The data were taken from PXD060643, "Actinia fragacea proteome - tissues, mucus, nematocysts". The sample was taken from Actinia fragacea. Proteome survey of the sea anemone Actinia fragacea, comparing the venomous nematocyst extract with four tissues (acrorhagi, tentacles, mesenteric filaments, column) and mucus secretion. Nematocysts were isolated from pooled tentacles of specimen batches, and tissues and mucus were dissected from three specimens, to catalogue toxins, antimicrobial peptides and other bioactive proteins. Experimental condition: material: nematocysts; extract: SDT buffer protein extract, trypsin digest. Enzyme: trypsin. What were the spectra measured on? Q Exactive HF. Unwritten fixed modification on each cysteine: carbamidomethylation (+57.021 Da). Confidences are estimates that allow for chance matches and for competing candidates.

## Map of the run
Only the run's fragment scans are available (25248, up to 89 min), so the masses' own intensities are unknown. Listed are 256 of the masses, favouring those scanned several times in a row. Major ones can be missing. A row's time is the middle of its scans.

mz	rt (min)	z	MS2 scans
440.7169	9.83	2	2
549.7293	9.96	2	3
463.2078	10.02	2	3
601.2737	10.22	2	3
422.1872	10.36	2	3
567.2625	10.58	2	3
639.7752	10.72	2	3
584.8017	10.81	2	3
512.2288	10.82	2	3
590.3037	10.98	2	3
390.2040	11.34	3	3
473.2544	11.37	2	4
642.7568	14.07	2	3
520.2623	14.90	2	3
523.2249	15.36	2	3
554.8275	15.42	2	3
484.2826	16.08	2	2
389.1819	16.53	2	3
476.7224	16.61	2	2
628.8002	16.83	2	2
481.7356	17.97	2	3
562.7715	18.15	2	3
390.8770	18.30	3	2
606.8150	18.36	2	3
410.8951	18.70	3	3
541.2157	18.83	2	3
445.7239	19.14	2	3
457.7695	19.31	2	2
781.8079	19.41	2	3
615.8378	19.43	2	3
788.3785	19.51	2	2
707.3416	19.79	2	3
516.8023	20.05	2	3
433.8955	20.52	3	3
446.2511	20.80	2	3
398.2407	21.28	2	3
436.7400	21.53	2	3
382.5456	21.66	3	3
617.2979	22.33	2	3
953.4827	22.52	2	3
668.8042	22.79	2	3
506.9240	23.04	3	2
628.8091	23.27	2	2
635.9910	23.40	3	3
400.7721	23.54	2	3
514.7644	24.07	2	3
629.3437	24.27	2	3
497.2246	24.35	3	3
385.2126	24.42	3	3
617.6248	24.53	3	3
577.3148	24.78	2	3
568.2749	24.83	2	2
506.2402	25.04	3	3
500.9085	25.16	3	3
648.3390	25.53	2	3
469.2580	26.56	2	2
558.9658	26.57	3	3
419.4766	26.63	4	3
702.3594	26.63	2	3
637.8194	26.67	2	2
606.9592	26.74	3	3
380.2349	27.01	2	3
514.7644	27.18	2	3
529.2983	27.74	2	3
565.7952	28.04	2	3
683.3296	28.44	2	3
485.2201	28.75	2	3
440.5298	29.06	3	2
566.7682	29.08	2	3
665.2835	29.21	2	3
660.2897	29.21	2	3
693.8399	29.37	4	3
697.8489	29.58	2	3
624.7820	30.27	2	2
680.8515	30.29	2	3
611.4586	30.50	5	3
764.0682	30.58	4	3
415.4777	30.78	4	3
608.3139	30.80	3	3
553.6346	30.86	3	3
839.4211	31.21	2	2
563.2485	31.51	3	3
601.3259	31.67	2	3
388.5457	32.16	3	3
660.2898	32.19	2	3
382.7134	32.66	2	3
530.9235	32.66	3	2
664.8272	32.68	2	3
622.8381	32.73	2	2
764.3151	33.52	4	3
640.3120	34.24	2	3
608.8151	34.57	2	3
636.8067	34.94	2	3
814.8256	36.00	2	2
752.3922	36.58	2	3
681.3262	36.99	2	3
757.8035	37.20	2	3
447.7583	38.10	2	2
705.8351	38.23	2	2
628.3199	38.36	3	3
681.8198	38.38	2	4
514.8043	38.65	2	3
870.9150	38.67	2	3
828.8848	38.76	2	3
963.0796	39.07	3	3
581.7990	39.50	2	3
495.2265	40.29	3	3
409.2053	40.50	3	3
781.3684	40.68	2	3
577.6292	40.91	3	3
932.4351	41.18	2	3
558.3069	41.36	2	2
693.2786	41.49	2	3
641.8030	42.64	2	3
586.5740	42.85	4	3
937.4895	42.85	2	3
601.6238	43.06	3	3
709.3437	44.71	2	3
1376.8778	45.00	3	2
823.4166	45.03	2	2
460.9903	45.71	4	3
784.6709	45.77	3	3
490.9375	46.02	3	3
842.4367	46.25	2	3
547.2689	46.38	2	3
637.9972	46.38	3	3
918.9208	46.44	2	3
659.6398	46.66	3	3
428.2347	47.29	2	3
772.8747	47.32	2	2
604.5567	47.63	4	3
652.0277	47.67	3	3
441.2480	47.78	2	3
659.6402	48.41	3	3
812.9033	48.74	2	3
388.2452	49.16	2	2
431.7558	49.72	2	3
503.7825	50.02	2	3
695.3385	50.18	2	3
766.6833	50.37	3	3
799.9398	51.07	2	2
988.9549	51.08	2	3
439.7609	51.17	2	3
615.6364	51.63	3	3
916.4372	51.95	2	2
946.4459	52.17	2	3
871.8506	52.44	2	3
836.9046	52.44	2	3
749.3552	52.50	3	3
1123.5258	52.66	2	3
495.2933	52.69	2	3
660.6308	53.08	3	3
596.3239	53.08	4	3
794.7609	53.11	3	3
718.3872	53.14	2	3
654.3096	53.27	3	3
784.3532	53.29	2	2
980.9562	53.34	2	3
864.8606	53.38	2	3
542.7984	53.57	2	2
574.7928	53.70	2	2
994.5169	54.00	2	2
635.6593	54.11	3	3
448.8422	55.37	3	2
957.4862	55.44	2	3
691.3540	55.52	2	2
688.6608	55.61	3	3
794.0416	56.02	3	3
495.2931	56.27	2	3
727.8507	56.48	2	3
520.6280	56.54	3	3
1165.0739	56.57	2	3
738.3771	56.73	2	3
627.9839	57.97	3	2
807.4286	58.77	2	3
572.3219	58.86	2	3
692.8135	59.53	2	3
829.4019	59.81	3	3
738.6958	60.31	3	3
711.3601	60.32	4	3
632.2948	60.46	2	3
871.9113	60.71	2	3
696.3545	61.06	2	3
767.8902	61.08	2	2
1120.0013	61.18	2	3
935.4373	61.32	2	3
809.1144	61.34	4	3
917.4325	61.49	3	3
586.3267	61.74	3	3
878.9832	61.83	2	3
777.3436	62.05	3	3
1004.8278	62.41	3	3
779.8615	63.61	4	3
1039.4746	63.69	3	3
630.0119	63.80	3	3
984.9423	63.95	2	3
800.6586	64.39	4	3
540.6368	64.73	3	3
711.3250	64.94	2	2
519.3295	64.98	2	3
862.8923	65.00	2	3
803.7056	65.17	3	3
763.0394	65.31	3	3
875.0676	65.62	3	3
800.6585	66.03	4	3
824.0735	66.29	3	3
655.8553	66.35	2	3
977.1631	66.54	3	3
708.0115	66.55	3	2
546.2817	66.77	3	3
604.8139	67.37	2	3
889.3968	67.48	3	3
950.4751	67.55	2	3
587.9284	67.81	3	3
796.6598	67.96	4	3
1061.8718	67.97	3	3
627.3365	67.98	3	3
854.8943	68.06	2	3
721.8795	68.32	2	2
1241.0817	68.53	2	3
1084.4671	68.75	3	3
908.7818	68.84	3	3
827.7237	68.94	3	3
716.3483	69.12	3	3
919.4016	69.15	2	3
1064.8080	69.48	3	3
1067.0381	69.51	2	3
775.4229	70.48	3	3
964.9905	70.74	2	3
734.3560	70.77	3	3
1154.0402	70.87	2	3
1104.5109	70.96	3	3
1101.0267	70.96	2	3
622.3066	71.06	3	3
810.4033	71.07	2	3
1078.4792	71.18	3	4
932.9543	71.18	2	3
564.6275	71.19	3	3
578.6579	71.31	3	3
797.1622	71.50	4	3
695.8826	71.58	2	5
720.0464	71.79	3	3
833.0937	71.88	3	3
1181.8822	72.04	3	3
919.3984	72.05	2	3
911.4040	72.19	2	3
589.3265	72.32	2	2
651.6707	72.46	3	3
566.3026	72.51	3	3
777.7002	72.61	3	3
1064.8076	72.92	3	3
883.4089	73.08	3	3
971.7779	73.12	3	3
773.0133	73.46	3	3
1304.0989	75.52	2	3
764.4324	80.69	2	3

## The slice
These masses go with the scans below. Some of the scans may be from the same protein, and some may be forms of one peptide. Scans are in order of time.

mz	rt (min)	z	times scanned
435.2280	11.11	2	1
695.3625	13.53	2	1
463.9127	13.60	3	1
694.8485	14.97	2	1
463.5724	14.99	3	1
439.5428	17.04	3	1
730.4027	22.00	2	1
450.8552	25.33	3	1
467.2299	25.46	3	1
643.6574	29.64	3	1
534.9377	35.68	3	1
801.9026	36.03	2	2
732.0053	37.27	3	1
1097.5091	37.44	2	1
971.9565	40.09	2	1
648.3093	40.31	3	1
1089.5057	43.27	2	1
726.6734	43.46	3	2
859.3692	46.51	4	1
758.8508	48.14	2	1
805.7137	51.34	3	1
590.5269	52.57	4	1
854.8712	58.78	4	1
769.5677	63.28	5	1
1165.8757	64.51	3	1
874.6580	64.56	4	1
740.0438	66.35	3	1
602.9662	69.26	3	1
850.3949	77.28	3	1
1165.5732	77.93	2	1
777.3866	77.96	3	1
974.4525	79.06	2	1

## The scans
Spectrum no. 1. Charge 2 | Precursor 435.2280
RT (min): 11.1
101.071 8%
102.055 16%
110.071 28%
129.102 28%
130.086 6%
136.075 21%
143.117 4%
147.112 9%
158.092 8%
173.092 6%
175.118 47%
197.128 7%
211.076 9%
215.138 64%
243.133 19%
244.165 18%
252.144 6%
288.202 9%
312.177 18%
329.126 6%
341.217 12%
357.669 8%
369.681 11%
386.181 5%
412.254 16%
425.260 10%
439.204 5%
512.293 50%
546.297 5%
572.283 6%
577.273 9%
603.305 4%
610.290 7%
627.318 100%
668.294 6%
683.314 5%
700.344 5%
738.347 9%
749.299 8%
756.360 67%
Ions assigned: 175.118 -> y1 +R | 312.177 -> y2 +H | 425.260 -> y3 +I | 512.293 -> y4 +S | 627.318 -> y5 +D | 756.360 -> y6 +E | 243.133 -> b2 +LE | 158.092 -> y1-NH3 | 610.290 -> y5-NH3 | 738.347 -> y6-H2O | 369.681 -> y6-H2O^2+ | 215.138 -> a2 | 102.055 -> imm(E) | 110.071 -> imm(H)
Peptide: LEDSIHR
Confidence: high, 98%
Lower-ranked matches: none in contention

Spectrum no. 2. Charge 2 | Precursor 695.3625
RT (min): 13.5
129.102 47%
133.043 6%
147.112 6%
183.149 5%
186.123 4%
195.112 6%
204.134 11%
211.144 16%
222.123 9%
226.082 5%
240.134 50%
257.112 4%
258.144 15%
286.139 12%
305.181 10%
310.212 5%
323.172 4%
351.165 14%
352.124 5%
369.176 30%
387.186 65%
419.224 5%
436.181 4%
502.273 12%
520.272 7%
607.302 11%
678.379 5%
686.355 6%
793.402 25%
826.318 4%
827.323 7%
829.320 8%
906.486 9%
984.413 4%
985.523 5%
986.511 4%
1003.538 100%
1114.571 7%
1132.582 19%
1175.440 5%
Ions assigned: 147.112 -> y1 +K | 204.134 -> y2 +G | 305.181 -> y3 +T | 419.224 -> y4 +N | 520.272 -> y5 +T | 607.302 -> y6 +S | 793.402 -> y8 +VS | 906.486 -> y9 +L | 1003.538 -> y10 +P | 502.273 -> y10^2+ | 1132.582 -> y11 +E | 258.144 -> b2 +EK | 387.186 -> b3 +E | 129.102 -> y1-H2O | 186.123 -> y2-H2O | 985.523 -> y10-H2O | 986.511 -> y10-NH3 | 1114.571 -> y11-H2O | 240.134 -> b2-H2O | 369.176 -> b3-H2O | 678.379 -> b6-H2O | 686.355 -> precursor-H2O^2+ | 183.149 -> internal-PL-CO | 211.144 -> internal-PL | 310.212 -> internal-PLV
Peptide: EKEPLVSSTNTGK
Confidence: high, 99%
Lower-ranked matches: none in contention

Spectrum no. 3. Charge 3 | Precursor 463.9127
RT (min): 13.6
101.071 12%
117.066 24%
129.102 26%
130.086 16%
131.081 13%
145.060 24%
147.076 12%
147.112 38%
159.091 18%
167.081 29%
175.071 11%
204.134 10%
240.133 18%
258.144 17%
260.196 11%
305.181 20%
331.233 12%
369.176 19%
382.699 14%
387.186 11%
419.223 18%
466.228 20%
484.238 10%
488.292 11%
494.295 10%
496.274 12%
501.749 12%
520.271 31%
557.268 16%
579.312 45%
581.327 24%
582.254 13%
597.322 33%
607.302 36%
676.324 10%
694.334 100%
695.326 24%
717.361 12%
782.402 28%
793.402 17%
The same neutral mass as scan 2, in a different charge state and at about the same time. The peaks in common include that scan's b3, y1, y2, y3, y4, y5, y6 and y8.
Ions assigned: 147.112 -> y1 +K | 204.134 -> y2 +G | 305.181 -> y3 +T | 419.223 -> y4 +N | 520.271 -> y5 +T | 607.302 -> y6 +S | 694.334 -> y7 +S | 793.402 -> y8 +V | 258.144 -> b2 +EK | 387.186 -> b3 +E | 484.238 -> b4 +P | 597.322 -> b5 +L | 129.102 -> y1-H2O | 130.086 -> y1-NH3 | 676.324 -> y7-H2O | 240.133 -> b2-H2O | 369.176 -> b3-H2O | 466.228 -> b4-H2O | 579.312 -> b5-H2O | 147.076 -> internal-SS-CO | 175.071 -> internal-SS
Peptide: EKEPLVSSTNTGK
Confidence: high, 99%
Lower-ranked matches: none in contention

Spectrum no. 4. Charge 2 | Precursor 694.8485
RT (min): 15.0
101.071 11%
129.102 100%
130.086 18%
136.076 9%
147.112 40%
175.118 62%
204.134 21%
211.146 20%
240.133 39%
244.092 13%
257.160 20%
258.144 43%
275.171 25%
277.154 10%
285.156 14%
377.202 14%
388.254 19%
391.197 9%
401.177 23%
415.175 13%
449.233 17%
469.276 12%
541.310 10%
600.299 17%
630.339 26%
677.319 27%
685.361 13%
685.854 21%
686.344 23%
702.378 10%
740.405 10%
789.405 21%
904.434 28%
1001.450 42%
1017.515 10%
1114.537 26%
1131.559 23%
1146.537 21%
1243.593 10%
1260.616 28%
Ions assigned: 147.112 -> y1 +K | 275.171 -> y2 +Q | 388.254 -> y3 +I | 702.378 -> y6 +AQD | 789.405 -> y7 +S | 904.434 -> y8 +D | 1017.515 -> y9 +L | 1131.559 -> y10 +N | 1260.616 -> y11 +E | 258.144 -> b2 +KE | 600.299 -> b5 +NLD | 1001.450 -> b9 | 1114.537 -> b10 +I | 129.102 -> y1-H2O | 130.086 -> y1-NH3 | 257.160 -> y2-H2O | 1243.593 -> y11-NH3 | 240.133 -> b2-H2O | 685.854 -> precursor-H2O^2+ | 686.344 -> precursor-NH3^2+ | 244.092 -> internal-EN | 101.071 -> imm(Q)
Peptide: KENLDSAQDIQK
Confidence: fairly high, 90%
Lower-ranked matches: none in contention

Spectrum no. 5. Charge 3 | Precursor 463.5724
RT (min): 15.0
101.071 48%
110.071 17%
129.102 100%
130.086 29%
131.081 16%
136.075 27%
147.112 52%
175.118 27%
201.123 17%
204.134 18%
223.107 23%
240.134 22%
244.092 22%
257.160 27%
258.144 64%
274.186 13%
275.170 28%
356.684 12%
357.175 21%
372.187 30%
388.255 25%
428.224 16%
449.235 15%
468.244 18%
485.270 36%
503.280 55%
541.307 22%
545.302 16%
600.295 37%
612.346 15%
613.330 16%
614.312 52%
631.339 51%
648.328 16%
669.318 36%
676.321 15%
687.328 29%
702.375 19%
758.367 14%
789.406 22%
The same neutral mass as scan 4, at another charge and at about the same time. Recurring here: that scan's b2, b5, y1, y2, y3, y6 and y7.
Ions assigned: 147.112 -> y1 +K | 275.170 -> y2 +Q | 388.255 -> y3 +I | 503.280 -> y4 +D | 631.339 -> y5 +Q | 702.375 -> y6 +A | 789.406 -> y7 +S | 258.144 -> b2 +KE | 372.187 -> b3 +N | 485.270 -> b4 +L | 600.295 -> b5 +D | 687.328 -> b6 +S | 758.367 -> b7 +A | 129.102 -> y1-H2O | 130.086 -> y1-NH3 | 257.160 -> y2-H2O | 613.330 -> y5-H2O | 614.312 -> y5-NH3 | 240.134 -> b2-H2O | 468.244 -> b4-NH3 | 669.318 -> b6-H2O | 244.092 -> internal-EN | 357.175 -> internal-ENL | 101.071 -> imm(Q)
Peptide: KENLDSAQDIQK
Confidence: high, 99%
Lower-ranked matches: none in contention

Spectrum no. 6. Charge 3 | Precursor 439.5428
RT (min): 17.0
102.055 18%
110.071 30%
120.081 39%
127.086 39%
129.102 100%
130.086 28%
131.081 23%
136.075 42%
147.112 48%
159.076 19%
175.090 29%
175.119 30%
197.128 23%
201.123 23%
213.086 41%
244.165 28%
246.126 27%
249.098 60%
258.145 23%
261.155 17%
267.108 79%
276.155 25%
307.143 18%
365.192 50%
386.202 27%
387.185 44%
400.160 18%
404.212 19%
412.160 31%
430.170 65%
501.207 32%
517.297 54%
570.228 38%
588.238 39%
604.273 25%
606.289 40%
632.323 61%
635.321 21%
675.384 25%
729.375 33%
Ions assigned: 147.112 -> y1 +K | 276.155 -> y2 +E | 404.212 -> y3 +Q | 517.297 -> y4 +I | 632.323 -> y5 +D | 729.375 -> y6 +P | 365.192 -> y6^2+ | 267.108 -> b2 +EH | 430.170 -> b3 +Y | 501.207 -> b4 +A | 588.238 -> b5 +S | 129.102 -> y1-H2O | 130.086 -> y1-NH3 | 258.145 -> y2-H2O | 386.202 -> y3-H2O | 387.185 -> y3-NH3 | 249.098 -> b2-H2O | 412.160 -> b3-H2O | 570.228 -> b5-H2O | 102.055 -> a1 | 131.081 -> internal-AS-CO | 159.076 -> internal-AS | 213.086 -> internal-PD | 110.071 -> imm(H) | 136.075 -> imm(Y)
Peptide: EHYASPDIQEK
Confidence: high, 99%
Lower-ranked matches: none in contention

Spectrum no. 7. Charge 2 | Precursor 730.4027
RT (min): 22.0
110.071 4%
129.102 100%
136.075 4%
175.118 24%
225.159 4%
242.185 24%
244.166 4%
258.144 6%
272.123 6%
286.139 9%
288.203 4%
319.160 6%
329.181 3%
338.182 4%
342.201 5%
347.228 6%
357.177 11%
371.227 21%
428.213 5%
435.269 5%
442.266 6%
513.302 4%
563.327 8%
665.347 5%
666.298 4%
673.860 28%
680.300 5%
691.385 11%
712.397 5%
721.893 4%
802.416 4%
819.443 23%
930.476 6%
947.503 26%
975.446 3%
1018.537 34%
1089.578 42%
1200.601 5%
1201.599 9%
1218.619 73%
Ions assigned: 175.118 -> y1 +R | 288.203 -> y2 +I | 435.269 -> y3 +F | 563.327 -> y4 +Q | 691.385 -> y5 +Q | 819.443 -> y6 +Q | 947.503 -> y7 +Q | 1018.537 -> y8 +A | 1089.578 -> y9 +A | 1218.619 -> y10 +E | 673.860 -> y11^2+ +K | 242.185 -> b2 +LK | 371.227 -> b3 +E | 442.266 -> b4 +A | 513.302 -> b5 +A | 802.416 -> y6-NH3 | 930.476 -> y7-NH3 | 1200.601 -> y10-H2O | 1201.599 -> y10-NH3 | 665.347 -> y11-NH3^2+ | 225.159 -> b2-NH3 | 721.893 -> precursor-NH3^2+ | 258.144 -> internal-KE | 272.123 -> internal-EAA | 329.181 -> internal-KEA
Peptide: LKEAAQQQQFIR
Confidence: high, 99%
Lower-ranked matches: none in contention

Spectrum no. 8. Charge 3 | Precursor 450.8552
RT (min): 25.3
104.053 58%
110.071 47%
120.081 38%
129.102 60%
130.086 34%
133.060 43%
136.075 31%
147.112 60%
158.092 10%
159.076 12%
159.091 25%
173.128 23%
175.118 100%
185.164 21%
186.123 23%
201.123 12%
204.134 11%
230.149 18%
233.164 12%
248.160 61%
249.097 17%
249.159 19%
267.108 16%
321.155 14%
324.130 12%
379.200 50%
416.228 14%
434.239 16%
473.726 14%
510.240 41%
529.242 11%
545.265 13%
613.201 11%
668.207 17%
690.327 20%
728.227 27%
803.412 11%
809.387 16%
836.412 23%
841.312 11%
Ions assigned: 147.112 -> y1 +K | 248.160 -> y2 +T | 379.200 -> y3 +M | 510.240 -> y4 +M | 809.387 -> y7 +ADI | 473.726 -> y8^2+ +H | 613.201 -> b5 | 728.227 -> b6 +D | 841.312 -> b7 +I | 129.102 -> y1-H2O | 130.086 -> y1-NH3 | 230.149 -> y2-H2O | 529.242 -> y9-H2O^2+ | 249.097 -> internal-EH-H2O | 267.108 -> internal-EH | 324.130 -> internal-HAD | 104.053 -> imm(M) | 110.071 -> imm(H)
Peptide: DCEHADIMMTK
Confidence: high, 99%
Lower-ranked matches: none in contention

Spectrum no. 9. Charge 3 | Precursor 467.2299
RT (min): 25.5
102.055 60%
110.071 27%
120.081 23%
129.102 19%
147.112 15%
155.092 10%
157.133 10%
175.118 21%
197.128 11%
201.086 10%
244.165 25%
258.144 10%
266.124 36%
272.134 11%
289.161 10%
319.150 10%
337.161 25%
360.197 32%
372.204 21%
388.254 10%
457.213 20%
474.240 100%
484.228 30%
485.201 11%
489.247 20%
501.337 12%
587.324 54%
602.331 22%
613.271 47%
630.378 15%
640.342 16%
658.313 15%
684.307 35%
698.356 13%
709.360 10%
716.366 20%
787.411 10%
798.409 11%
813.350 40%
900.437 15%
Ions assigned: 175.118 -> y1 +R | 289.161 -> y2 +N | 360.197 -> y3 +A | 474.240 -> y4 +N | 587.324 -> y5 +L | 716.366 -> y6 +E | 266.124 -> b2 +HQ | 337.161 -> b3 +A | 484.228 -> b4 +F | 613.271 -> b5 +E | 684.307 -> b6 +A | 813.350 -> b7 +E | 272.134 -> y2-NH3 | 457.213 -> y4-NH3 | 698.356 -> y6-H2O | 319.150 -> b3-H2O | 201.086 -> internal-EA | 102.055 -> imm(E) | 110.071 -> imm(H) | 120.081 -> imm(F)
Peptide: HQAFEAELNANR
Confidence: high, 99%
Lower-ranked matches: none in contention

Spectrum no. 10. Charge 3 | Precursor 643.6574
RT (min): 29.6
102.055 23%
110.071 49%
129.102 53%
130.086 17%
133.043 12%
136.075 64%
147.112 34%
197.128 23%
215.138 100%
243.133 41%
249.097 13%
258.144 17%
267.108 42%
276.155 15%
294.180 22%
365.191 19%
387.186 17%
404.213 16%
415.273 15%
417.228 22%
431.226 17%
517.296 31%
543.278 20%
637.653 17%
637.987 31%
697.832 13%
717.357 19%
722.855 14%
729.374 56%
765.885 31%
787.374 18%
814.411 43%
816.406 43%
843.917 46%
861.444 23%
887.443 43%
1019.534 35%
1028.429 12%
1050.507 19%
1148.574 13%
Relative to scan 6, this peptide measures about 612.34 Da heavier. The peaks in common include that scan's y1, y2, y3, y4, y6 and y6^2+.
Ions assigned: 147.112 -> y1 +K | 276.155 -> y2 +E | 404.213 -> y3 +Q | 517.296 -> y4 +I | 729.374 -> y6 +PD | 365.191 -> y6^2+ | 816.406 -> y7 +S | 887.443 -> y8 +A | 1050.507 -> y9 +Y | 722.855 -> y12^2+ +KEH | 787.374 -> y13^2+ +E | 843.917 -> y14^2+ +L | 243.133 -> b2 +EL | 129.102 -> y1-H2O | 130.086 -> y1-NH3 | 258.144 -> y2-H2O | 387.186 -> y3-NH3 | 861.444 -> b7-H2O | 431.226 -> b7-H2O^2+ | 697.832 -> b12-H2O^2+ | 102.055 -> a1 | 215.138 -> a2 | 637.653 -> precursor-H2O^3+ | 249.097 -> internal-EH-H2O | 267.108 -> internal-EH | 110.071 -> imm(H) | 136.075 -> imm(Y) | 637.987 -> precursor-H2O^3+ isotope
Peptide: ELLEKEHYASPDIQEK
Confidence: high, 99%
Lower-ranked matches: none in contention

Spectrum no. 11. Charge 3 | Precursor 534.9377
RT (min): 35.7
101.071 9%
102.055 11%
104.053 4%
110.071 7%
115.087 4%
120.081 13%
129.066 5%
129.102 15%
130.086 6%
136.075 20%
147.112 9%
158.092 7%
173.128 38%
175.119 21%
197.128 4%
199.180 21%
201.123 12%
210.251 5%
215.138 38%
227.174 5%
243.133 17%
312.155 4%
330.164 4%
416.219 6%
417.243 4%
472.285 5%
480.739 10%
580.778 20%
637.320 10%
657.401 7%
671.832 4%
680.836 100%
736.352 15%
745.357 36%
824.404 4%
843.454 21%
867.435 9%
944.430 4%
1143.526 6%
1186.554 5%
Ions assigned: 175.119 -> y1 +R | 417.243 -> y3 +LE | 416.219 -> y6^2+ +REE | 480.739 -> y7^2+ +E | 580.778 -> y9^2+ +AE | 637.320 -> y10^2+ +L | 680.836 -> y11^2+ +S | 745.357 -> y12^2+ +E | 243.133 -> b2 +LE | 330.164 -> b3 +S | 1186.554 -> b10 | 158.092 -> y1-NH3 | 1143.526 -> y9-NH3 | 671.832 -> y11-H2O^2+ | 736.352 -> y12-H2O^2+ | 312.155 -> b3-H2O | 215.138 -> a2 | 173.128 -> internal-SL-CO | 201.123 -> internal-SL | 102.055 -> imm(E)
Peptide: LESLAEEREELER
Confidence: high, 99%
Lower-ranked matches: none in contention

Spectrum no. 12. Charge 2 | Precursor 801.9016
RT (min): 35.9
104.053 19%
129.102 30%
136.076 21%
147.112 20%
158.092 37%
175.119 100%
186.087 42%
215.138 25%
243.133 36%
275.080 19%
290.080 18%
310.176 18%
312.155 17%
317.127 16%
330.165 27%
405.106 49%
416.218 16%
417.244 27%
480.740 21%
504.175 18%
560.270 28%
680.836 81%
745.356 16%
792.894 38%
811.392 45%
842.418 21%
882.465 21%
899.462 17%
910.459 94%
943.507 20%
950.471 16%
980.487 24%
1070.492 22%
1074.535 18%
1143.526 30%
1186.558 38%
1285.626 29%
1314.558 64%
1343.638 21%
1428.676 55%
The same neutral mass as scan 11, in a different charge state and at about the same time. Recurring here: scan 11's b3, b10, y1, y3, y6^2+, y7^2+, y11^2+ and y12^2+.
Ions assigned: 175.119 -> y1 +R | 417.244 -> y3 +LE | 416.218 -> y6^2+ +REE | 480.740 -> y7^2+ +E | 680.836 -> y11^2+ | 745.356 -> y12^2+ +E | 243.133 -> b2 +LE | 330.165 -> b3 +S | 1186.558 -> b10 | 1428.676 -> b12 +LE | 158.092 -> y1-NH3 | 1143.526 -> y9-NH3 | 1343.638 -> y11-NH3 | 312.155 -> b3-H2O | 910.459 -> b8-H2O | 215.138 -> a2 | 792.894 -> precursor-H2O^2+
Peptide: LESLAEEREELER
Confidence: high, 99%
Lower-ranked matches: none in contention

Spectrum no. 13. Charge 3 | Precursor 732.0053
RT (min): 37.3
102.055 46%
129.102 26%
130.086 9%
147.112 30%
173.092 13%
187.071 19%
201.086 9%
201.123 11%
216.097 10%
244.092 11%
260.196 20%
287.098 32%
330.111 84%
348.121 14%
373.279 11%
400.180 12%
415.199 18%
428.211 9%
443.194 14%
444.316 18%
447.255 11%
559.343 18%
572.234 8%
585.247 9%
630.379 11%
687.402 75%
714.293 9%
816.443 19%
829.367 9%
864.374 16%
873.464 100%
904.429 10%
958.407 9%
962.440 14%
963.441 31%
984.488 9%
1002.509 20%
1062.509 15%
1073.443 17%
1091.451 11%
Ions assigned: 147.112 -> y1 +K | 260.196 -> y2 +I | 373.279 -> y3 +L | 444.316 -> y4 +A | 559.343 -> y5 +D | 630.379 -> y6 +A | 687.402 -> y7 +G | 816.443 -> y8 +E | 873.464 -> y9 +G | 1002.509 -> y10 +E | 201.086 -> b2 +EA | 348.121 -> b3 +M[Oxidation] | 1091.451 -> b9 | 129.102 -> y1-H2O | 130.086 -> y1-NH3 | 984.488 -> y10-H2O | 330.111 -> b3-H2O | 443.194 -> b4-H2O | 572.234 -> b5-H2O | 829.367 -> b7-H2O | 958.407 -> b8-H2O | 1073.443 -> b9-H2O | 102.055 -> a1 | 173.092 -> a2 | 187.071 -> internal-EG | 244.092 -> internal-GEG
Peptide: EAM[Oxidation]IEKEEDTEGEGADALIK
Confidence: high, 99%
Lower-ranked matches: none in contention

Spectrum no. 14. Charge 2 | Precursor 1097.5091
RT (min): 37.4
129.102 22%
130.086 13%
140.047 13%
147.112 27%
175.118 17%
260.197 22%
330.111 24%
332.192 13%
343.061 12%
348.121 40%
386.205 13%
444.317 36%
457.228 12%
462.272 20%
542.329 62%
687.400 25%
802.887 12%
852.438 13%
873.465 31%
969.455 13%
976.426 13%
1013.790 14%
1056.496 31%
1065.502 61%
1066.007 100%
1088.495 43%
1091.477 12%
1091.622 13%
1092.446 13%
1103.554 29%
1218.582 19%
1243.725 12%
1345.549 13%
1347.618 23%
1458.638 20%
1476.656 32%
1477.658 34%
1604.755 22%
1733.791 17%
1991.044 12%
Same neutral mass as scan 13, in a different charge state and at about the same time. Recurring here: that scan's b3, y1, y2, y4, y7 and y9.
Ions assigned: 147.112 -> y1 +K | 260.197 -> y2 +I | 444.317 -> y4 +AL | 687.400 -> y7 +GAD | 873.465 -> y9 +GE | 1103.554 -> y11 +TE | 1218.582 -> y12 +D | 1347.618 -> y13 +E | 1476.656 -> y14 +E | 1604.755 -> y15 +K | 802.887 -> y15^2+ | 1733.791 -> y16 +E | 348.121 -> b3 +EAM[Oxidation] | 976.426 -> b8 | 129.102 -> y1-H2O | 130.086 -> y1-NH3 | 1458.638 -> y14-H2O | 330.111 -> b3-H2O | 1065.502 -> precursor-CH4SO^2+ | 1088.495 -> precursor-H2O^2+ | 1066.007 -> precursor-CH4SO^2+ isotope | 1477.658 -> y14 isotope
Peptide: EAM[Oxidation]IEKEEDTEGEGADALIK
Confidence: high, 99%
Lower-ranked matches: none in contention

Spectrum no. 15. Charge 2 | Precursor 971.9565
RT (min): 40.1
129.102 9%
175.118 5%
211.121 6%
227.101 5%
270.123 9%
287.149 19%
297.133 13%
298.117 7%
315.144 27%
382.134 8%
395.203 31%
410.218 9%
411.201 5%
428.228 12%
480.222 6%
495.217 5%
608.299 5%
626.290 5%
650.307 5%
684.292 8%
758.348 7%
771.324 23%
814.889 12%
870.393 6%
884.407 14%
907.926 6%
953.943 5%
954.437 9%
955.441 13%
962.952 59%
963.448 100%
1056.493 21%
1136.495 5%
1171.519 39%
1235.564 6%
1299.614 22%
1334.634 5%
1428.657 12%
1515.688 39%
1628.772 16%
Ions assigned: 175.118 -> y1 +R | 395.203 -> y3 +YG | 684.292 -> y6 +SSD | 771.324 -> y7 +S | 884.407 -> y8 +L | 955.441 -> y9 +A | 1056.493 -> y10 +T | 1171.519 -> y11 +D | 1299.614 -> y12 +K | 650.307 -> y12^2+ | 1428.657 -> y13 +E | 1515.688 -> y14 +S | 758.348 -> y14^2+ | 1628.772 -> y15 +I | 814.889 -> y15^2+ | 907.926 -> y16^2+ +W | 315.144 -> b2 +QW | 428.228 -> b3 +I | 297.133 -> b2-H2O | 298.117 -> b2-NH3 | 410.218 -> b3-H2O | 411.201 -> b3-NH3 | 626.290 -> b5-H2O | 870.393 -> b7-NH3 | 287.149 -> a2 | 962.952 -> precursor-H2O^2+ | 963.448 -> precursor-NH3^2+
Peptide: QWISEKDTALSSSDYGR
Confidence: high, 99%
Lower-ranked matches: none in contention

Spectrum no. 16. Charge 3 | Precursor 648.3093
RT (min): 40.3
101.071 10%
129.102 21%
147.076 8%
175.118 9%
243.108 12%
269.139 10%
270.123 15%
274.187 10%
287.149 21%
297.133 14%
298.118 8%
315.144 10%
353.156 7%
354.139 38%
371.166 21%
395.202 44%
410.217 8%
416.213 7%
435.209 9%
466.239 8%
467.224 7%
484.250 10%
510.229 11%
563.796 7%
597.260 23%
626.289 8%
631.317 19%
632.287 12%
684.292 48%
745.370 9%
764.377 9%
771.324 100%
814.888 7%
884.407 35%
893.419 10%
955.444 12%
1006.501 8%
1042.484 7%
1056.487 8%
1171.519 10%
Same neutral mass as scan 15, at another charge and at about the same time. Shared peaks include that scan's y3, y6, y7, y8, y9, y10, y11 and y15^2+.
Ions assigned: 175.118 -> y1 +R | 395.202 -> y3 +YG | 510.229 -> y4 +D | 597.260 -> y5 +S | 684.292 -> y6 +S | 771.324 -> y7 +S | 884.407 -> y8 +L | 955.444 -> y9 +A | 1056.487 -> y10 +T | 1171.519 -> y11 +D | 814.888 -> y15^2+ | 315.144 -> b2 +QW | 297.133 -> b2-H2O | 298.118 -> b2-NH3 | 410.217 -> b3-H2O | 626.289 -> b5-H2O | 435.209 -> b7-H2O^2+ | 1042.484 -> b9-NH3 | 101.071 -> a1 | 287.149 -> a2 | 416.213 -> internal-KDTA
Peptide: QWISEKDTALSSSDYGR
Confidence: high, 99%
Lower-ranked matches: none in contention

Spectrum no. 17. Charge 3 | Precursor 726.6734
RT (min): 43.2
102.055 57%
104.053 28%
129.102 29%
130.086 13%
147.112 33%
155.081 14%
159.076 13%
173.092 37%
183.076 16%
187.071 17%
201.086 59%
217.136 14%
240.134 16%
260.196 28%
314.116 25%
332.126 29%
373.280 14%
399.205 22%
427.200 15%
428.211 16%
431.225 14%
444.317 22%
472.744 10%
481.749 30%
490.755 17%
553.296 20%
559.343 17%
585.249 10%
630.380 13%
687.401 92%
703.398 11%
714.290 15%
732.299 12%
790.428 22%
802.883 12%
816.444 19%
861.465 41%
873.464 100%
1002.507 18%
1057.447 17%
Relative to scan 13, this peptide measures about 16.00 Da lighter. Recurring here: scan 13's y3, y4, y5, y6, y7, y8, y9 and y10. Shifted by that mass: scan 13's b3 to 332.126.
Ions assigned: 147.112 -> y1 +K | 260.196 -> y2 +I | 373.280 -> y3 +L | 444.317 -> y4 +A | 559.343 -> y5 +D | 630.380 -> y6 +A | 687.401 -> y7 +G | 816.444 -> y8 +E | 873.464 -> y9 +G | 1002.507 -> y10 +E | 802.883 -> y15^2+ | 201.086 -> b2 +EA | 332.126 -> b3 +M | 129.102 -> y1-H2O | 130.086 -> y1-NH3 | 183.076 -> b2-H2O | 314.116 -> b3-H2O | 427.200 -> b4-H2O | 1057.447 -> b9-H2O | 102.055 -> a1 | 173.092 -> a2 | 159.076 -> internal-EG-CO | 187.071 -> internal-EG | 104.053 -> imm(M)
Peptide: EAMIEKEEDTEGEGADALIK
Confidence: high, 99%
Lower-ranked matches: none in contention

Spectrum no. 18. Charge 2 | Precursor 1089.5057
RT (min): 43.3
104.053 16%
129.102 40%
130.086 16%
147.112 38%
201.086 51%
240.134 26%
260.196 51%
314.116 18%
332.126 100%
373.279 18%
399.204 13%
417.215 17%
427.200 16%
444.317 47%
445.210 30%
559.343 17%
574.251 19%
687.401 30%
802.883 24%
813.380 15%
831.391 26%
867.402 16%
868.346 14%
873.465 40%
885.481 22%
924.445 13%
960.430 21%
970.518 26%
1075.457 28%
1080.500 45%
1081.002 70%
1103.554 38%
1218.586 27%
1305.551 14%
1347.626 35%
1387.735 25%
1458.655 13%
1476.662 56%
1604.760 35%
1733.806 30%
Same neutral mass as scan 17, at another charge and at about the same time. Recurring here: that scan's y1, y2, y3, y4, y5, y7, y9 and y15^2+.
Ions assigned: 147.112 -> y1 +K | 260.196 -> y2 +I | 373.279 -> y3 +L | 444.317 -> y4 +A | 559.343 -> y5 +D | 687.401 -> y7 +GA | 873.465 -> y9 +GE | 1103.554 -> y11 +TE | 1218.586 -> y12 +D | 1347.626 -> y13 +E | 1476.662 -> y14 +E | 1604.760 -> y15 +K | 802.883 -> y15^2+ | 1733.806 -> y16 +E | 867.402 -> y16^2+ | 201.086 -> b2 +EA | 332.126 -> b3 +M | 445.210 -> b4 +I | 574.251 -> b5 +E | 831.391 -> b7 +KE | 960.430 -> b8 +E | 1075.457 -> b9 +D | 1305.551 -> b11 +TE | 129.102 -> y1-H2O | 130.086 -> y1-NH3 | 1458.655 -> y14-H2O | 314.116 -> b3-H2O | 427.200 -> b4-H2O | 813.380 -> b7-H2O | 417.215 -> a4 | 1080.500 -> precursor-H2O^2+ | 1081.002 -> precursor-NH3^2+ | 104.053 -> imm(M)
Peptide: EAMIEKEEDTEGEGADALIK
Confidence: high, 99%
Lower-ranked matches: none in contention

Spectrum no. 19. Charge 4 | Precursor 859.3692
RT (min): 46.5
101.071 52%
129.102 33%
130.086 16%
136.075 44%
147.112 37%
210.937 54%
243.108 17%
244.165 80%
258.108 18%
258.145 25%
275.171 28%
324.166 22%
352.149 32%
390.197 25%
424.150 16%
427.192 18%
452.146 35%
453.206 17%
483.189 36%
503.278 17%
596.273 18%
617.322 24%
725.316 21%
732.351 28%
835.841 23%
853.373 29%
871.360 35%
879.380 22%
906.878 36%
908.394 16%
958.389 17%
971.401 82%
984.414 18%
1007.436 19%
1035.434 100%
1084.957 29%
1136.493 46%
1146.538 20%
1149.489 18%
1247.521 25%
Ions assigned: 147.112 -> y1 +K | 275.171 -> y2 +Q | 390.197 -> y3 +D | 503.278 -> y4 +L | 617.322 -> y5 +N | 732.351 -> y6 +D | 879.380 -> y7 +M[Oxidation] | 1007.436 -> y8 +Q | 1136.493 -> y9 +E | 324.166 -> b3 +SVH | 453.206 -> b4 +E | 725.316 -> b7 +SGQ | 853.373 -> b8 +Q | 427.192 -> b8^2+ | 129.102 -> y1-H2O | 130.086 -> y1-NH3 | 258.145 -> y2-NH3 | 1247.521 -> y10-NH3 | 258.108 -> internal-AAD | 101.071 -> imm(Q) | 136.075 -> imm(Y)
Peptide: SVHESGQQM[Oxidation]VDDGHYAADQVQEQM[Oxidation]DNLDQK
Confidence: fairly high, 85%
Lower-ranked matches: SVHESGQQMVDDGH[Oxidation]YAADQVQEQM[Oxidation]DNLDQK (very low, 5%)
These differ only in where the modification sits.

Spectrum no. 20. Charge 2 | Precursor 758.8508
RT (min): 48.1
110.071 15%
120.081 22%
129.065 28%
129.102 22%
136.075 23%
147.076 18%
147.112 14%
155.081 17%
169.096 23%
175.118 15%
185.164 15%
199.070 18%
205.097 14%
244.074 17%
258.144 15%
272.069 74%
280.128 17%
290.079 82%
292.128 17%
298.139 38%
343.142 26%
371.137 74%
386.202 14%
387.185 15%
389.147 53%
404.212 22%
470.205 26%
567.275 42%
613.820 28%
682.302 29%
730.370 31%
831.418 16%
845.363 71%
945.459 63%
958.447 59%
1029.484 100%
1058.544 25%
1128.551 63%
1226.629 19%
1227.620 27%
Ions assigned: 147.112 -> y1 +K | 404.212 -> y3 +QE | 567.275 -> y4 +Y | 682.302 -> y5 +D | 845.363 -> y6 +Y | 958.447 -> y7 +L | 1029.484 -> y8 +A | 1128.551 -> y9 +V | 1227.620 -> y10 +V | 290.079 -> b2 +EC | 389.147 -> b3 +V | 129.102 -> y1-H2O | 258.144 -> y2-H2O | 386.202 -> y3-H2O | 387.185 -> y3-NH3 | 272.069 -> b2-H2O | 371.137 -> b3-H2O | 470.205 -> b4-H2O | 292.128 -> internal-YQ | 136.075 -> imm(Y)
Peptide: ECVVALYDYQEK
Confidence: high, 99%
Lower-ranked matches: none in contention

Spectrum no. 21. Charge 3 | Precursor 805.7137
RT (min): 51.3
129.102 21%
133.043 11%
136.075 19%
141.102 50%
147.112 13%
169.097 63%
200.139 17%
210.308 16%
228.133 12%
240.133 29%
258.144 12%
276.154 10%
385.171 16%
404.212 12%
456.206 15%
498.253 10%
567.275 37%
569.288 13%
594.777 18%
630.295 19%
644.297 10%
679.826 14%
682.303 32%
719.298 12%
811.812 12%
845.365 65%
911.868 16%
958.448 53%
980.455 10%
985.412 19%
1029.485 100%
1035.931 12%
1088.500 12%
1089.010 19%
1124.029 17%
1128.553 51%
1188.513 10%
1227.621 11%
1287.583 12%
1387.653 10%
Relative to scan 20, the neutral mass is about 898.43 Da heavier. Recurring here: scan 20's y3, y4, y5, y6, y7, y8, y9 and y10. Shifted by that mass: scan 20's b2 to 1188.513 (b11 here), b3 to 1287.583 (b12 here).
Ions assigned: 147.112 -> y1 +K | 276.154 -> y2 +E | 404.212 -> y3 +Q | 567.275 -> y4 +Y | 682.303 -> y5 +D | 845.365 -> y6 +Y | 958.448 -> y7 +L | 1029.485 -> y8 +A | 1128.553 -> y9 +V | 1227.621 -> y10 +V | 1387.653 -> y11 +C | 1088.500 -> y18^2+ | 1124.029 -> y19^2+ +A | 169.097 -> b2 +AP | 240.133 -> b3 +A | 456.206 -> b5 +TD | 569.288 -> b6 +I | 1188.513 -> b11 | 1287.583 -> b12 +V | 644.297 -> b12^2+ | 129.102 -> y1-H2O | 258.144 -> y2-H2O | 141.102 -> a2 | 385.171 -> internal-PATD | 498.253 -> internal-PATDI | 133.043 -> imm(C(cam)) | 136.075 -> imm(Y) | 1089.010 -> y18^2+ isotope
Peptide: APATDISDKECVVALYDYQEK
Confidence: high, 99%
Lower-ranked matches: none in contention

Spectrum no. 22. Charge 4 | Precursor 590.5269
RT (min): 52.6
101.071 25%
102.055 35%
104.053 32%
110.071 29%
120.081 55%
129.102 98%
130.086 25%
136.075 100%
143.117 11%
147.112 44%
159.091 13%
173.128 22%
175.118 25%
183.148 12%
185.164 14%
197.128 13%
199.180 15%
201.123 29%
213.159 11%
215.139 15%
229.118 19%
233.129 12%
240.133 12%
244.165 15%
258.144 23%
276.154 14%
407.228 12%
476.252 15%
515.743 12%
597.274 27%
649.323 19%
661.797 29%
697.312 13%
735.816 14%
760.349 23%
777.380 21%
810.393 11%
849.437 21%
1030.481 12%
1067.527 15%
Ions assigned: 147.112 -> y1 +K | 276.154 -> y2 +E | 649.323 -> y5 +EMI | 777.380 -> y6 +Q | 1030.481 -> b8 | 515.743 -> b8^2+ | 597.274 -> b9^2+ +Y | 661.797 -> b10^2+ +E | 129.102 -> y1-H2O | 130.086 -> y1-NH3 | 258.144 -> y2-H2O | 760.349 -> y6-NH3 | 101.071 -> imm(Q) | 102.055 -> imm(E) | 104.053 -> imm(M) | 110.071 -> imm(H) | 136.075 -> imm(Y)
Peptide: LKEEHYTEYEM[Oxidation]IQEMIEK
Confidence: fairly high, 90%
Lower-ranked matches: none in contention

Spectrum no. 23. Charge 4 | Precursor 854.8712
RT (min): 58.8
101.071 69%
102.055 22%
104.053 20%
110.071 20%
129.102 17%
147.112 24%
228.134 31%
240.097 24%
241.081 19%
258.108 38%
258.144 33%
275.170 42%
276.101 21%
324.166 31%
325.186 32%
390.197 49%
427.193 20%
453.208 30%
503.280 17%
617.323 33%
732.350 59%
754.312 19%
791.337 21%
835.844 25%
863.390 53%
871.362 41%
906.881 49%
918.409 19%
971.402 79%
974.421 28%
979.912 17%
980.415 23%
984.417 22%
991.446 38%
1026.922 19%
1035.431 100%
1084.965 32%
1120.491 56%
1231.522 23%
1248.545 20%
Ions assigned: none made
Peptide: no peptide assigned

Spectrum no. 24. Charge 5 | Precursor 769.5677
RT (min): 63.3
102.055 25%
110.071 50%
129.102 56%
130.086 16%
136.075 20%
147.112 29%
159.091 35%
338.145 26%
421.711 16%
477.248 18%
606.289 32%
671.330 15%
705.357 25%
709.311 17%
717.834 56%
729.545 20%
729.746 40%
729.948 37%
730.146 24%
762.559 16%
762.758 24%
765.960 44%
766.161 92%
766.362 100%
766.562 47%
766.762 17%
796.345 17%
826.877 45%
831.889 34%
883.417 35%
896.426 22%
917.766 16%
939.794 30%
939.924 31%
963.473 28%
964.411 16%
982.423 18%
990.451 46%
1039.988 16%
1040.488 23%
Ions assigned: 147.112 -> y1 +K | 477.248 -> y4 +AMQ | 606.289 -> y5 +E | 705.357 -> y6 +V | 421.711 -> y7^2+ +H | 717.834 -> y12^2+ | 831.889 -> y14^2+ +EV | 939.924 -> y16^2+ +SE | 990.451 -> y17^2+ +T | 1039.988 -> y18^2+ +V | 729.545 -> y31^5+ | 338.145 -> b3 +EAH | 709.311 -> b6 +ELE | 796.345 -> b7 +S | 982.423 -> b8 +W | 826.877 -> b14^2+ | 883.417 -> b15^2+ +I | 129.102 -> y1-H2O | 130.086 -> y1-NH3 | 964.411 -> b8-H2O | 102.055 -> a1 | 765.960 -> precursor-H2O^5+ | 766.161 -> precursor-NH3^5+ | 110.071 -> imm(H) | 136.075 -> imm(Y) | 159.091 -> imm(W) | 729.746 -> y31^5+ isotope | 729.948 -> y31^5+ 2nd isotope | 730.146 -> y31^5+ 3rd isotope | 766.362 -> precursor-NH3^5+ isotope | 766.562 -> precursor-NH3^5+ 2nd isotope | 766.762 -> precursor-NH3^5+ 3rd isotope | 1040.488 -> y18^2+ isotope
Peptide: EAHELESWINDKEAIVTSEEVGKDYEHVEAMQK
Confidence: high, 99%
Lower-ranked matches: none in contention

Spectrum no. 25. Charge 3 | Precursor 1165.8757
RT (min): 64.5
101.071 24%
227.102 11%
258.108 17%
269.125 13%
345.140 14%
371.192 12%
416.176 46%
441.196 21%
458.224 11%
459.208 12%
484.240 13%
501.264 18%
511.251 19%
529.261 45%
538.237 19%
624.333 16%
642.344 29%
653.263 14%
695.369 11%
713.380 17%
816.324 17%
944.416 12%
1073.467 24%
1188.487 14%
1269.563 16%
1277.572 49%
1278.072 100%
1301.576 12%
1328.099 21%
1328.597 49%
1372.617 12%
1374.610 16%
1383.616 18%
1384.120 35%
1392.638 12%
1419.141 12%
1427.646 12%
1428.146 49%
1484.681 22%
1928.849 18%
Ions assigned: 538.237 -> y4 | 653.263 -> y5 +D | 816.324 -> y6 +Y | 944.416 -> y7 +K | 1073.467 -> y8 +E | 1188.487 -> y9 +D | 1301.576 -> y10 +L | 1372.617 -> y11 +A | 1277.572 -> y22^2+ | 1328.099 -> y23^2+ +T | 1427.646 -> y25^2+ +AQ | 416.176 -> b4 | 529.261 -> b5 +L | 642.344 -> b6 +L | 713.380 -> b7 +A | 1383.616 -> y24-NH3^2+ | 1419.141 -> y25-NH3^2+ | 269.125 -> b3-H2O | 511.251 -> b5-H2O | 624.333 -> b6-H2O | 695.369 -> b7-H2O | 501.264 -> a5 | 227.102 -> internal-PE | 258.108 -> internal-QE | 345.140 -> internal-SQE | 371.192 -> internal-QEL | 441.196 -> internal-PEVD | 458.224 -> internal-SQEL | 101.071 -> imm(Q) | 1278.072 -> y22^2+ isotope | 1328.597 -> y23^2+ isotope | 1384.120 -> y24-NH3^2+ isotope
Peptide: ASQELLAQTPEVDSVAQNQNALDEKYDEMMK
Confidence: fairly high, 90%
Lower-ranked matches: none in contention

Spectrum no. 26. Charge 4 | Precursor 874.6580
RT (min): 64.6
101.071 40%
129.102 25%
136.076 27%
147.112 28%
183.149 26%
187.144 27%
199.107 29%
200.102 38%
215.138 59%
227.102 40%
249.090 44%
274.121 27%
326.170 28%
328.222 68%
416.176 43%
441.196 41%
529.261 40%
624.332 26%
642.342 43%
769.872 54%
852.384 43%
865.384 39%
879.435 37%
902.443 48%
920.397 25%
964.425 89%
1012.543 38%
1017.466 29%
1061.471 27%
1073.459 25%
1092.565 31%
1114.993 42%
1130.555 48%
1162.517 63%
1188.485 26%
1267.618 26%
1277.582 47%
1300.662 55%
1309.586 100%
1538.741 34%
Same neutral mass as scan 25, at another charge and at about the same time. Shared peaks include scan 25's b4, b5, b6, y8 and y9.
Ions assigned: 147.112 -> y1 +K | 1073.459 -> y8 | 1188.485 -> y9 +D | 964.425 -> y16^2+ | 1114.993 -> y19^2+ +DSV | 416.176 -> b4 | 529.261 -> b5 +L | 642.342 -> b6 +L | 129.102 -> y1-H2O | 920.397 -> y15-NH3^2+ | 624.332 -> b6-H2O | 326.170 -> internal-PEV | 441.196 -> internal-PEVD | 101.071 -> imm(Q) | 136.076 -> imm(Y)
Peptide: ASQELLAQTPEVDSVAQNQNALDEKYDEMMK
Confidence: fairly high, 90%
Lower-ranked matches: none in contention
Likely interfering peptide: TLLLFTEENVENAEK, charge 2, m/z 875.44; its peaks: 215.138 -> b2 | 328.222 -> b3 | 1061.471 -> y9 | 1162.517 -> y10 | 1309.586 -> y11

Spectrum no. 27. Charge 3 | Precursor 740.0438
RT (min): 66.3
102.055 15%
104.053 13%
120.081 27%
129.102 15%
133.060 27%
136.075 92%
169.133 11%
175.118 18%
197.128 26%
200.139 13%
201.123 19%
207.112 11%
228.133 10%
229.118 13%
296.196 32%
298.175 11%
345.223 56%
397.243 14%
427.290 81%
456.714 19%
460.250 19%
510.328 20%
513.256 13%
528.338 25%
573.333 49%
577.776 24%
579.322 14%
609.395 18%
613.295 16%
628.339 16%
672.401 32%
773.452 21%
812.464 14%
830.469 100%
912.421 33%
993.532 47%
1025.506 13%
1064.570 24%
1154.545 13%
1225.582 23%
Ions assigned: 175.118 -> y1 +R | 345.223 -> y3 +GL | 460.250 -> y4 +D | 573.333 -> y5 +I | 672.401 -> y6 +V | 773.452 -> y7 +T | 830.469 -> y8 +G | 993.532 -> y9 +Y | 1064.570 -> y10 +A | 579.322 -> b5 | 912.421 -> b8 +MSD | 456.714 -> b8^2+ | 1025.506 -> b9 +L | 513.256 -> b9^2+ | 1154.545 -> b10 +E | 577.776 -> b10^2+ | 1225.582 -> b11 +A | 613.295 -> b11^2+ | 812.464 -> y8-H2O | 201.123 -> internal-TV | 229.118 -> internal-DL | 102.055 -> imm(E) | 104.053 -> imm(M) | 136.075 -> imm(Y)
Peptide: KHEAIMSDLEAYGTVIDGLR
Confidence: high, 99%
Lower-ranked matches: none in contention

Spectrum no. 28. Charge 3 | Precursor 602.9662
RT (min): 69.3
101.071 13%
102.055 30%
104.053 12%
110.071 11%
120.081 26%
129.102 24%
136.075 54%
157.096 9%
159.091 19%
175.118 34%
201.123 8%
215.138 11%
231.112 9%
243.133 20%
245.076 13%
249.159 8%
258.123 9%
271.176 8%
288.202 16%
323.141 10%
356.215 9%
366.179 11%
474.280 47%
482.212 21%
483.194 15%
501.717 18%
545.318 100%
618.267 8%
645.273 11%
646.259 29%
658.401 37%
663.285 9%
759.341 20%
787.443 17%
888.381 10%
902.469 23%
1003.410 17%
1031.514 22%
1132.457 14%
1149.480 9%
Ions assigned: none made
Peptide: no confident match

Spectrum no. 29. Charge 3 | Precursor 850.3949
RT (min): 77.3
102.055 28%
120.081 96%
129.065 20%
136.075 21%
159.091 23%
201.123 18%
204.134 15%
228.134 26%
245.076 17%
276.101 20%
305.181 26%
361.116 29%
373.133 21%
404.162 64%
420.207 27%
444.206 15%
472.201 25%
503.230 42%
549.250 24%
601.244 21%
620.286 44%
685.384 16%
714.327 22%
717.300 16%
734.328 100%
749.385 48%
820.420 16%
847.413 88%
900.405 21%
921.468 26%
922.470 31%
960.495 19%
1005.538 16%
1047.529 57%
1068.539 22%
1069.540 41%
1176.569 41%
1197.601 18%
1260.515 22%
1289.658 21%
Ions assigned: 204.134 -> y2 +GK | 305.181 -> y3 +T | 420.207 -> y4 +D | 549.250 -> y5 +E | 620.286 -> y6 +A | 734.328 -> y7 +N | 847.413 -> y8 +L | 960.495 -> y9 +L | 1047.529 -> y10 +S | 1176.569 -> y11 +E | 1289.658 -> y12 +I | 129.065 -> b2 +GA | 373.133 -> b4 +ED | 472.201 -> b5 +V | 601.244 -> b6 +E | 714.327 -> b7 +L | 900.405 -> b8 +W | 1260.515 -> b11 +CAE | 717.300 -> y7-NH3 | 444.206 -> a5 | 201.123 -> internal-SL | 228.134 -> internal-LN | 245.076 -> internal-ED | 361.116 -> internal-CAE | 102.055 -> imm(E) | 159.091 -> imm(W)
Peptide: GAEDVELWCAEIESLLNAEDTGK
Confidence: high, 99%
Lower-ranked matches: none in contention

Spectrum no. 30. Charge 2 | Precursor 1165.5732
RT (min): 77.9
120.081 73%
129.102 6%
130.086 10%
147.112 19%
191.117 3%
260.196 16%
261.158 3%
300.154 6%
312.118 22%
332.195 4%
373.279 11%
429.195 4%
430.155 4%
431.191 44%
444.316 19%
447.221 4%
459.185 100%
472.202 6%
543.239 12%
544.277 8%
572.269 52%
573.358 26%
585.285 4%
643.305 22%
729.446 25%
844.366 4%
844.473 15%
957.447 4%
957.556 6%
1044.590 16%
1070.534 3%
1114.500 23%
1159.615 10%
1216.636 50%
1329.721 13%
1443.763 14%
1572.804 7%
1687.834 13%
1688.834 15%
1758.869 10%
Ions assigned: 147.112 -> y1 +K | 260.196 -> y2 +I | 373.279 -> y3 +L | 444.316 -> y4 +A | 573.358 -> y5 +E | 729.446 -> y7 +GV | 844.473 -> y8 +D | 957.556 -> y9 +L | 1044.590 -> y10 +S | 1159.615 -> y11 +D | 1216.636 -> y12 +G | 1329.721 -> y13 +L | 1443.763 -> y14 +N | 1572.804 -> y15 +E | 1687.834 -> y16 +D | 1758.869 -> y17 +A | 312.118 -> b3 +[Gln->pyro-Glu]-QEA | 459.185 -> b4 +F | 572.269 -> b5 +L | 643.305 -> b6 +A | 1114.500 -> b10 | 129.102 -> y1-H2O | 130.086 -> y1-NH3 | 431.191 -> a4 | 544.277 -> a5 | 261.158 -> internal-FL | 300.154 -> internal-LAD | 332.195 -> internal-AFL | 429.195 -> internal-LADE | 430.155 -> internal-ADEN | 447.221 -> internal-FLAD | 472.202 -> internal-DENL | 120.081 -> imm(F) | 1688.834 -> y16 isotope
Peptide: [Gln->pyro-Glu]-QEAFLADENLGDSLDGVEALIK
Confidence: high, 99%
Lower-ranked matches: none in contention

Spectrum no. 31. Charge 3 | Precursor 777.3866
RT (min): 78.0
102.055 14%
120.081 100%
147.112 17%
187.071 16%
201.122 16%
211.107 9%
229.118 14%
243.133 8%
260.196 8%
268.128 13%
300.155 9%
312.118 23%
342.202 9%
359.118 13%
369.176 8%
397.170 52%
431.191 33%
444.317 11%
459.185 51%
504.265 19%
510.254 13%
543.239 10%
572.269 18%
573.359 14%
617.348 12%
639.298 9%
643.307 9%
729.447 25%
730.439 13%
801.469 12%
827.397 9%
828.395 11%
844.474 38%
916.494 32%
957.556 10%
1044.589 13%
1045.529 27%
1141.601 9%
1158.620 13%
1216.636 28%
The same neutral mass as scan 30, in a different charge state and at about the same time. The peaks in common include scan 30's y2, y4, y5, y7, y8, y9, y10 and y12.
Ions assigned: 147.112 -> y1 +K | 260.196 -> y2 +I | 444.317 -> y4 +AL | 573.359 -> y5 +E | 729.447 -> y7 +GV | 844.474 -> y8 +D | 957.556 -> y9 +L | 1044.589 -> y10 +S | 1216.636 -> y12 +GD | 1045.529 -> y20^2+ | 312.118 -> b3 +[Gln->pyro-Glu]-QEA | 459.185 -> b4 +F | 572.269 -> b5 +L | 643.307 -> b6 +A | 1141.601 -> y11-H2O | 431.191 -> a4 | 187.071 -> internal-AD | 201.122 -> internal-SL | 229.118 -> internal-LD | 300.155 -> internal-LAD | 359.118 -> internal-DEN | 102.055 -> imm(E) | 120.081 -> imm(F)
Peptide: [Gln->pyro-Glu]-QEAFLADENLGDSLDGVEALIK
Confidence: high, 99%
Lower-ranked matches: none in contention

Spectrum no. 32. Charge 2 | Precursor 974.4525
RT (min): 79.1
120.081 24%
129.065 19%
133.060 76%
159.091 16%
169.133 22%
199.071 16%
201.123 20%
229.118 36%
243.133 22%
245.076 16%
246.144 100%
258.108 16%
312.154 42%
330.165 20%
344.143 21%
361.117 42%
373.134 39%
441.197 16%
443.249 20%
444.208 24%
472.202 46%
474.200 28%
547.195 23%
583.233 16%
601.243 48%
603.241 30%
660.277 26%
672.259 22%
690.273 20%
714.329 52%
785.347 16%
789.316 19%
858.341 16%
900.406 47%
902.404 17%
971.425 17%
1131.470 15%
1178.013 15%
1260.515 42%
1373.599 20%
Compared with scan 29, this peptide measures about 601.27 Da lighter. The peaks in common include that scan's b2, b4, b5, b6, b7, b8 and b11. Moved by the same mass: scan 29's y7 to 133.060 (y1 here), y8 to 246.144 (y2 here).
Ions assigned: 133.060 -> y1 +N | 246.144 -> y2 +L | 129.065 -> b2 +GA | 258.108 -> b3 +E | 373.134 -> b4 +D | 472.202 -> b5 +V | 601.243 -> b6 +E | 714.329 -> b7 +L | 900.406 -> b8 +W | 1131.470 -> b10 +CA | 1260.515 -> b11 +E | 1373.599 -> b12 +I | 229.118 -> y2-NH3 | 583.233 -> b6-H2O | 444.208 -> a5 | 201.123 -> internal-SL | 243.133 -> internal-EL | 245.076 -> internal-ED | 312.154 -> internal-IES-H2O | 330.165 -> internal-IES | 344.143 -> internal-EDV | 361.117 -> internal-CAE | 443.249 -> internal-IESL | 474.200 -> internal-CAEI | 547.195 -> internal-WCAE | 159.091 -> imm(W)
Peptide: GAEDVELWCAEIESLLN
Confidence: high, 99%
Lower-ranked matches: none in contention

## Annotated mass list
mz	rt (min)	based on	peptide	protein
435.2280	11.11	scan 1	LEDSIHR	Spectrin alpha chain, non-erythrocytic 1-like (A0A6P8J9G7)
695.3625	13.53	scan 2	EKEPLVSSTNTGK	Spectrin alpha chain, non-erythrocytic 1-like (A0A6P8J9G7)
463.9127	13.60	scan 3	EKEPLVSSTNTGK	Spectrin alpha chain, non-erythrocytic 1-like (A0A6P8J9G7)
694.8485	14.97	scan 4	KENLDSAQDIQK	Spectrin alpha chain, non-erythrocytic 1-like (A0A6P8J9G7)
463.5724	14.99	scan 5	KENLDSAQDIQK	Spectrin alpha chain, non-erythrocytic 1-like (A0A6P8J9G7)
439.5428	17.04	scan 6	EHYASPDIQEK	Spectrin alpha chain, non-erythrocytic 1-like (A0A6P8J9G7)
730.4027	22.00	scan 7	LKEAAQQQQFIR	Spectrin alpha chain, non-erythrocytic 1-like (A0A6P8J9G7)
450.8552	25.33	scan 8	DCEHADIMMTK	Spectrin alpha chain, non-erythrocytic 1-like (A0A6P8J9G7)
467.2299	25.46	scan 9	HQAFEAELNANR	Spectrin alpha chain, non-erythrocytic 1-like (A0A6P8J9G7)
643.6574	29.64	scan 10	ELLEKEHYASPDIQEK	Spectrin alpha chain, non-erythrocytic 1-like (A0A6P8J9G7)
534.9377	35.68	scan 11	LESLAEEREELER	Spectrin alpha chain, non-erythrocytic 1-like (A0A6P8J9G7)
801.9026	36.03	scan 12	LESLAEEREELER	Spectrin alpha chain, non-erythrocytic 1-like (A0A6P8J9G7)
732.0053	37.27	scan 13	EAM[Oxidation]IEKEEDTEGEGADALIK	Spectrin alpha chain, non-erythrocytic 1-like (A0A6P8J9G7)
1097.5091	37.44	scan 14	EAM[Oxidation]IEKEEDTEGEGADALIK	Spectrin alpha chain, non-erythrocytic 1-like (A0A6P8J9G7)
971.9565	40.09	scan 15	QWISEKDTALSSSDYGR	Spectrin alpha chain, non-erythrocytic 1-like (A0A6P8J9G7)
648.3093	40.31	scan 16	QWISEKDTALSSSDYGR	Spectrin alpha chain, non-erythrocytic 1-like (A0A6P8J9G7)
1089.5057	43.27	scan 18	EAMIEKEEDTEGEGADALIK	Spectrin alpha chain, non-erythrocytic 1-like (A0A6P8J9G7)
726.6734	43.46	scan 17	EAMIEKEEDTEGEGADALIK	Spectrin alpha chain, non-erythrocytic 1-like (A0A6P8J9G7)
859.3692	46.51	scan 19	SVHESGQQM[Oxidation]VDDGHYAADQVQEQM[Oxidation]DNLDQK (site uncertain)	Spectrin alpha chain, non-erythrocytic 1-like (A0A6P8J9G7)
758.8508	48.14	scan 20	ECVVALYDYQEK	Spectrin alpha chain, non-erythrocytic 1-like (A0A6P8J9G7)
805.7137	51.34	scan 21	APATDISDKECVVALYDYQEK	Spectrin alpha chain, non-erythrocytic 1-like (A0A6P8J9G7)
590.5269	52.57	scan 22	LKEEHYTEYEM[Oxidation]IQEMIEK	Spectrin alpha chain, non-erythrocytic 1-like (A0A6P8J9G7)
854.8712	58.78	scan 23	unlabelled	-
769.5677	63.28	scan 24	EAHELESWINDKEAIVTSEEVGKDYEHVEAMQK	Spectrin alpha chain, non-erythrocytic 1-like (A0A6P8J9G7)
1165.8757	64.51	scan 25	ASQELLAQTPEVDSVAQNQNALDEKYDEMMK	Spectrin alpha chain, non-erythrocytic 1-like (A0A6P8J9G7)
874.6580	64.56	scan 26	ASQELLAQTPEVDSVAQNQNALDEKYDEMMK	Spectrin alpha chain, non-erythrocytic 1-like (A0A6P8J9G7)
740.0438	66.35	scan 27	KHEAIMSDLEAYGTVIDGLR	Spectrin alpha chain, non-erythrocytic 1-like (A0A6P8J9G7)
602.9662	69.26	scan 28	unlabelled	-
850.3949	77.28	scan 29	GAEDVELWCAEIESLLNAEDTGK	Spectrin alpha chain, non-erythrocytic 1-like (A0A6P8J9G7)
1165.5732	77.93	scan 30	[Gln->pyro-Glu]-QEAFLADENLGDSLDGVEALIK	Spectrin alpha chain, non-erythrocytic 1-like (A0A6P8J9G7)
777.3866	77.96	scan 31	[Gln->pyro-Glu]-QEAFLADENLGDSLDGVEALIK	Spectrin alpha chain, non-erythrocytic 1-like (A0A6P8J9G7)
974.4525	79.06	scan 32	GAEDVELWCAEIESLLN	Spectrin alpha chain, non-erythrocytic 1-like (A0A6P8J9G7)

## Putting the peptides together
- Scans 1, 2, 3, 4, 5, 6, 7, 8, 9, 10, 11, 12, 13, 14, 15, 16, 17, 18, 19, 20, 21, 22, 24, 25, 26, 27, 29, 30, 31 and 32: 21 peptides of Spectrin alpha chain, non-erythrocytic 1-like (LOC116308157, A0A6P8J9G7, Actinia tenebrosa). These scans cover residues 478-510, 617-628, 677-711, 805-817, 845-874, 934-953, 963-983, 1031-1061, 1070-1076, 1082-1114, 1140-1157, 1173-1184, 1194-1210, 1351-1379 and 1412-1431 of its 2414 residues.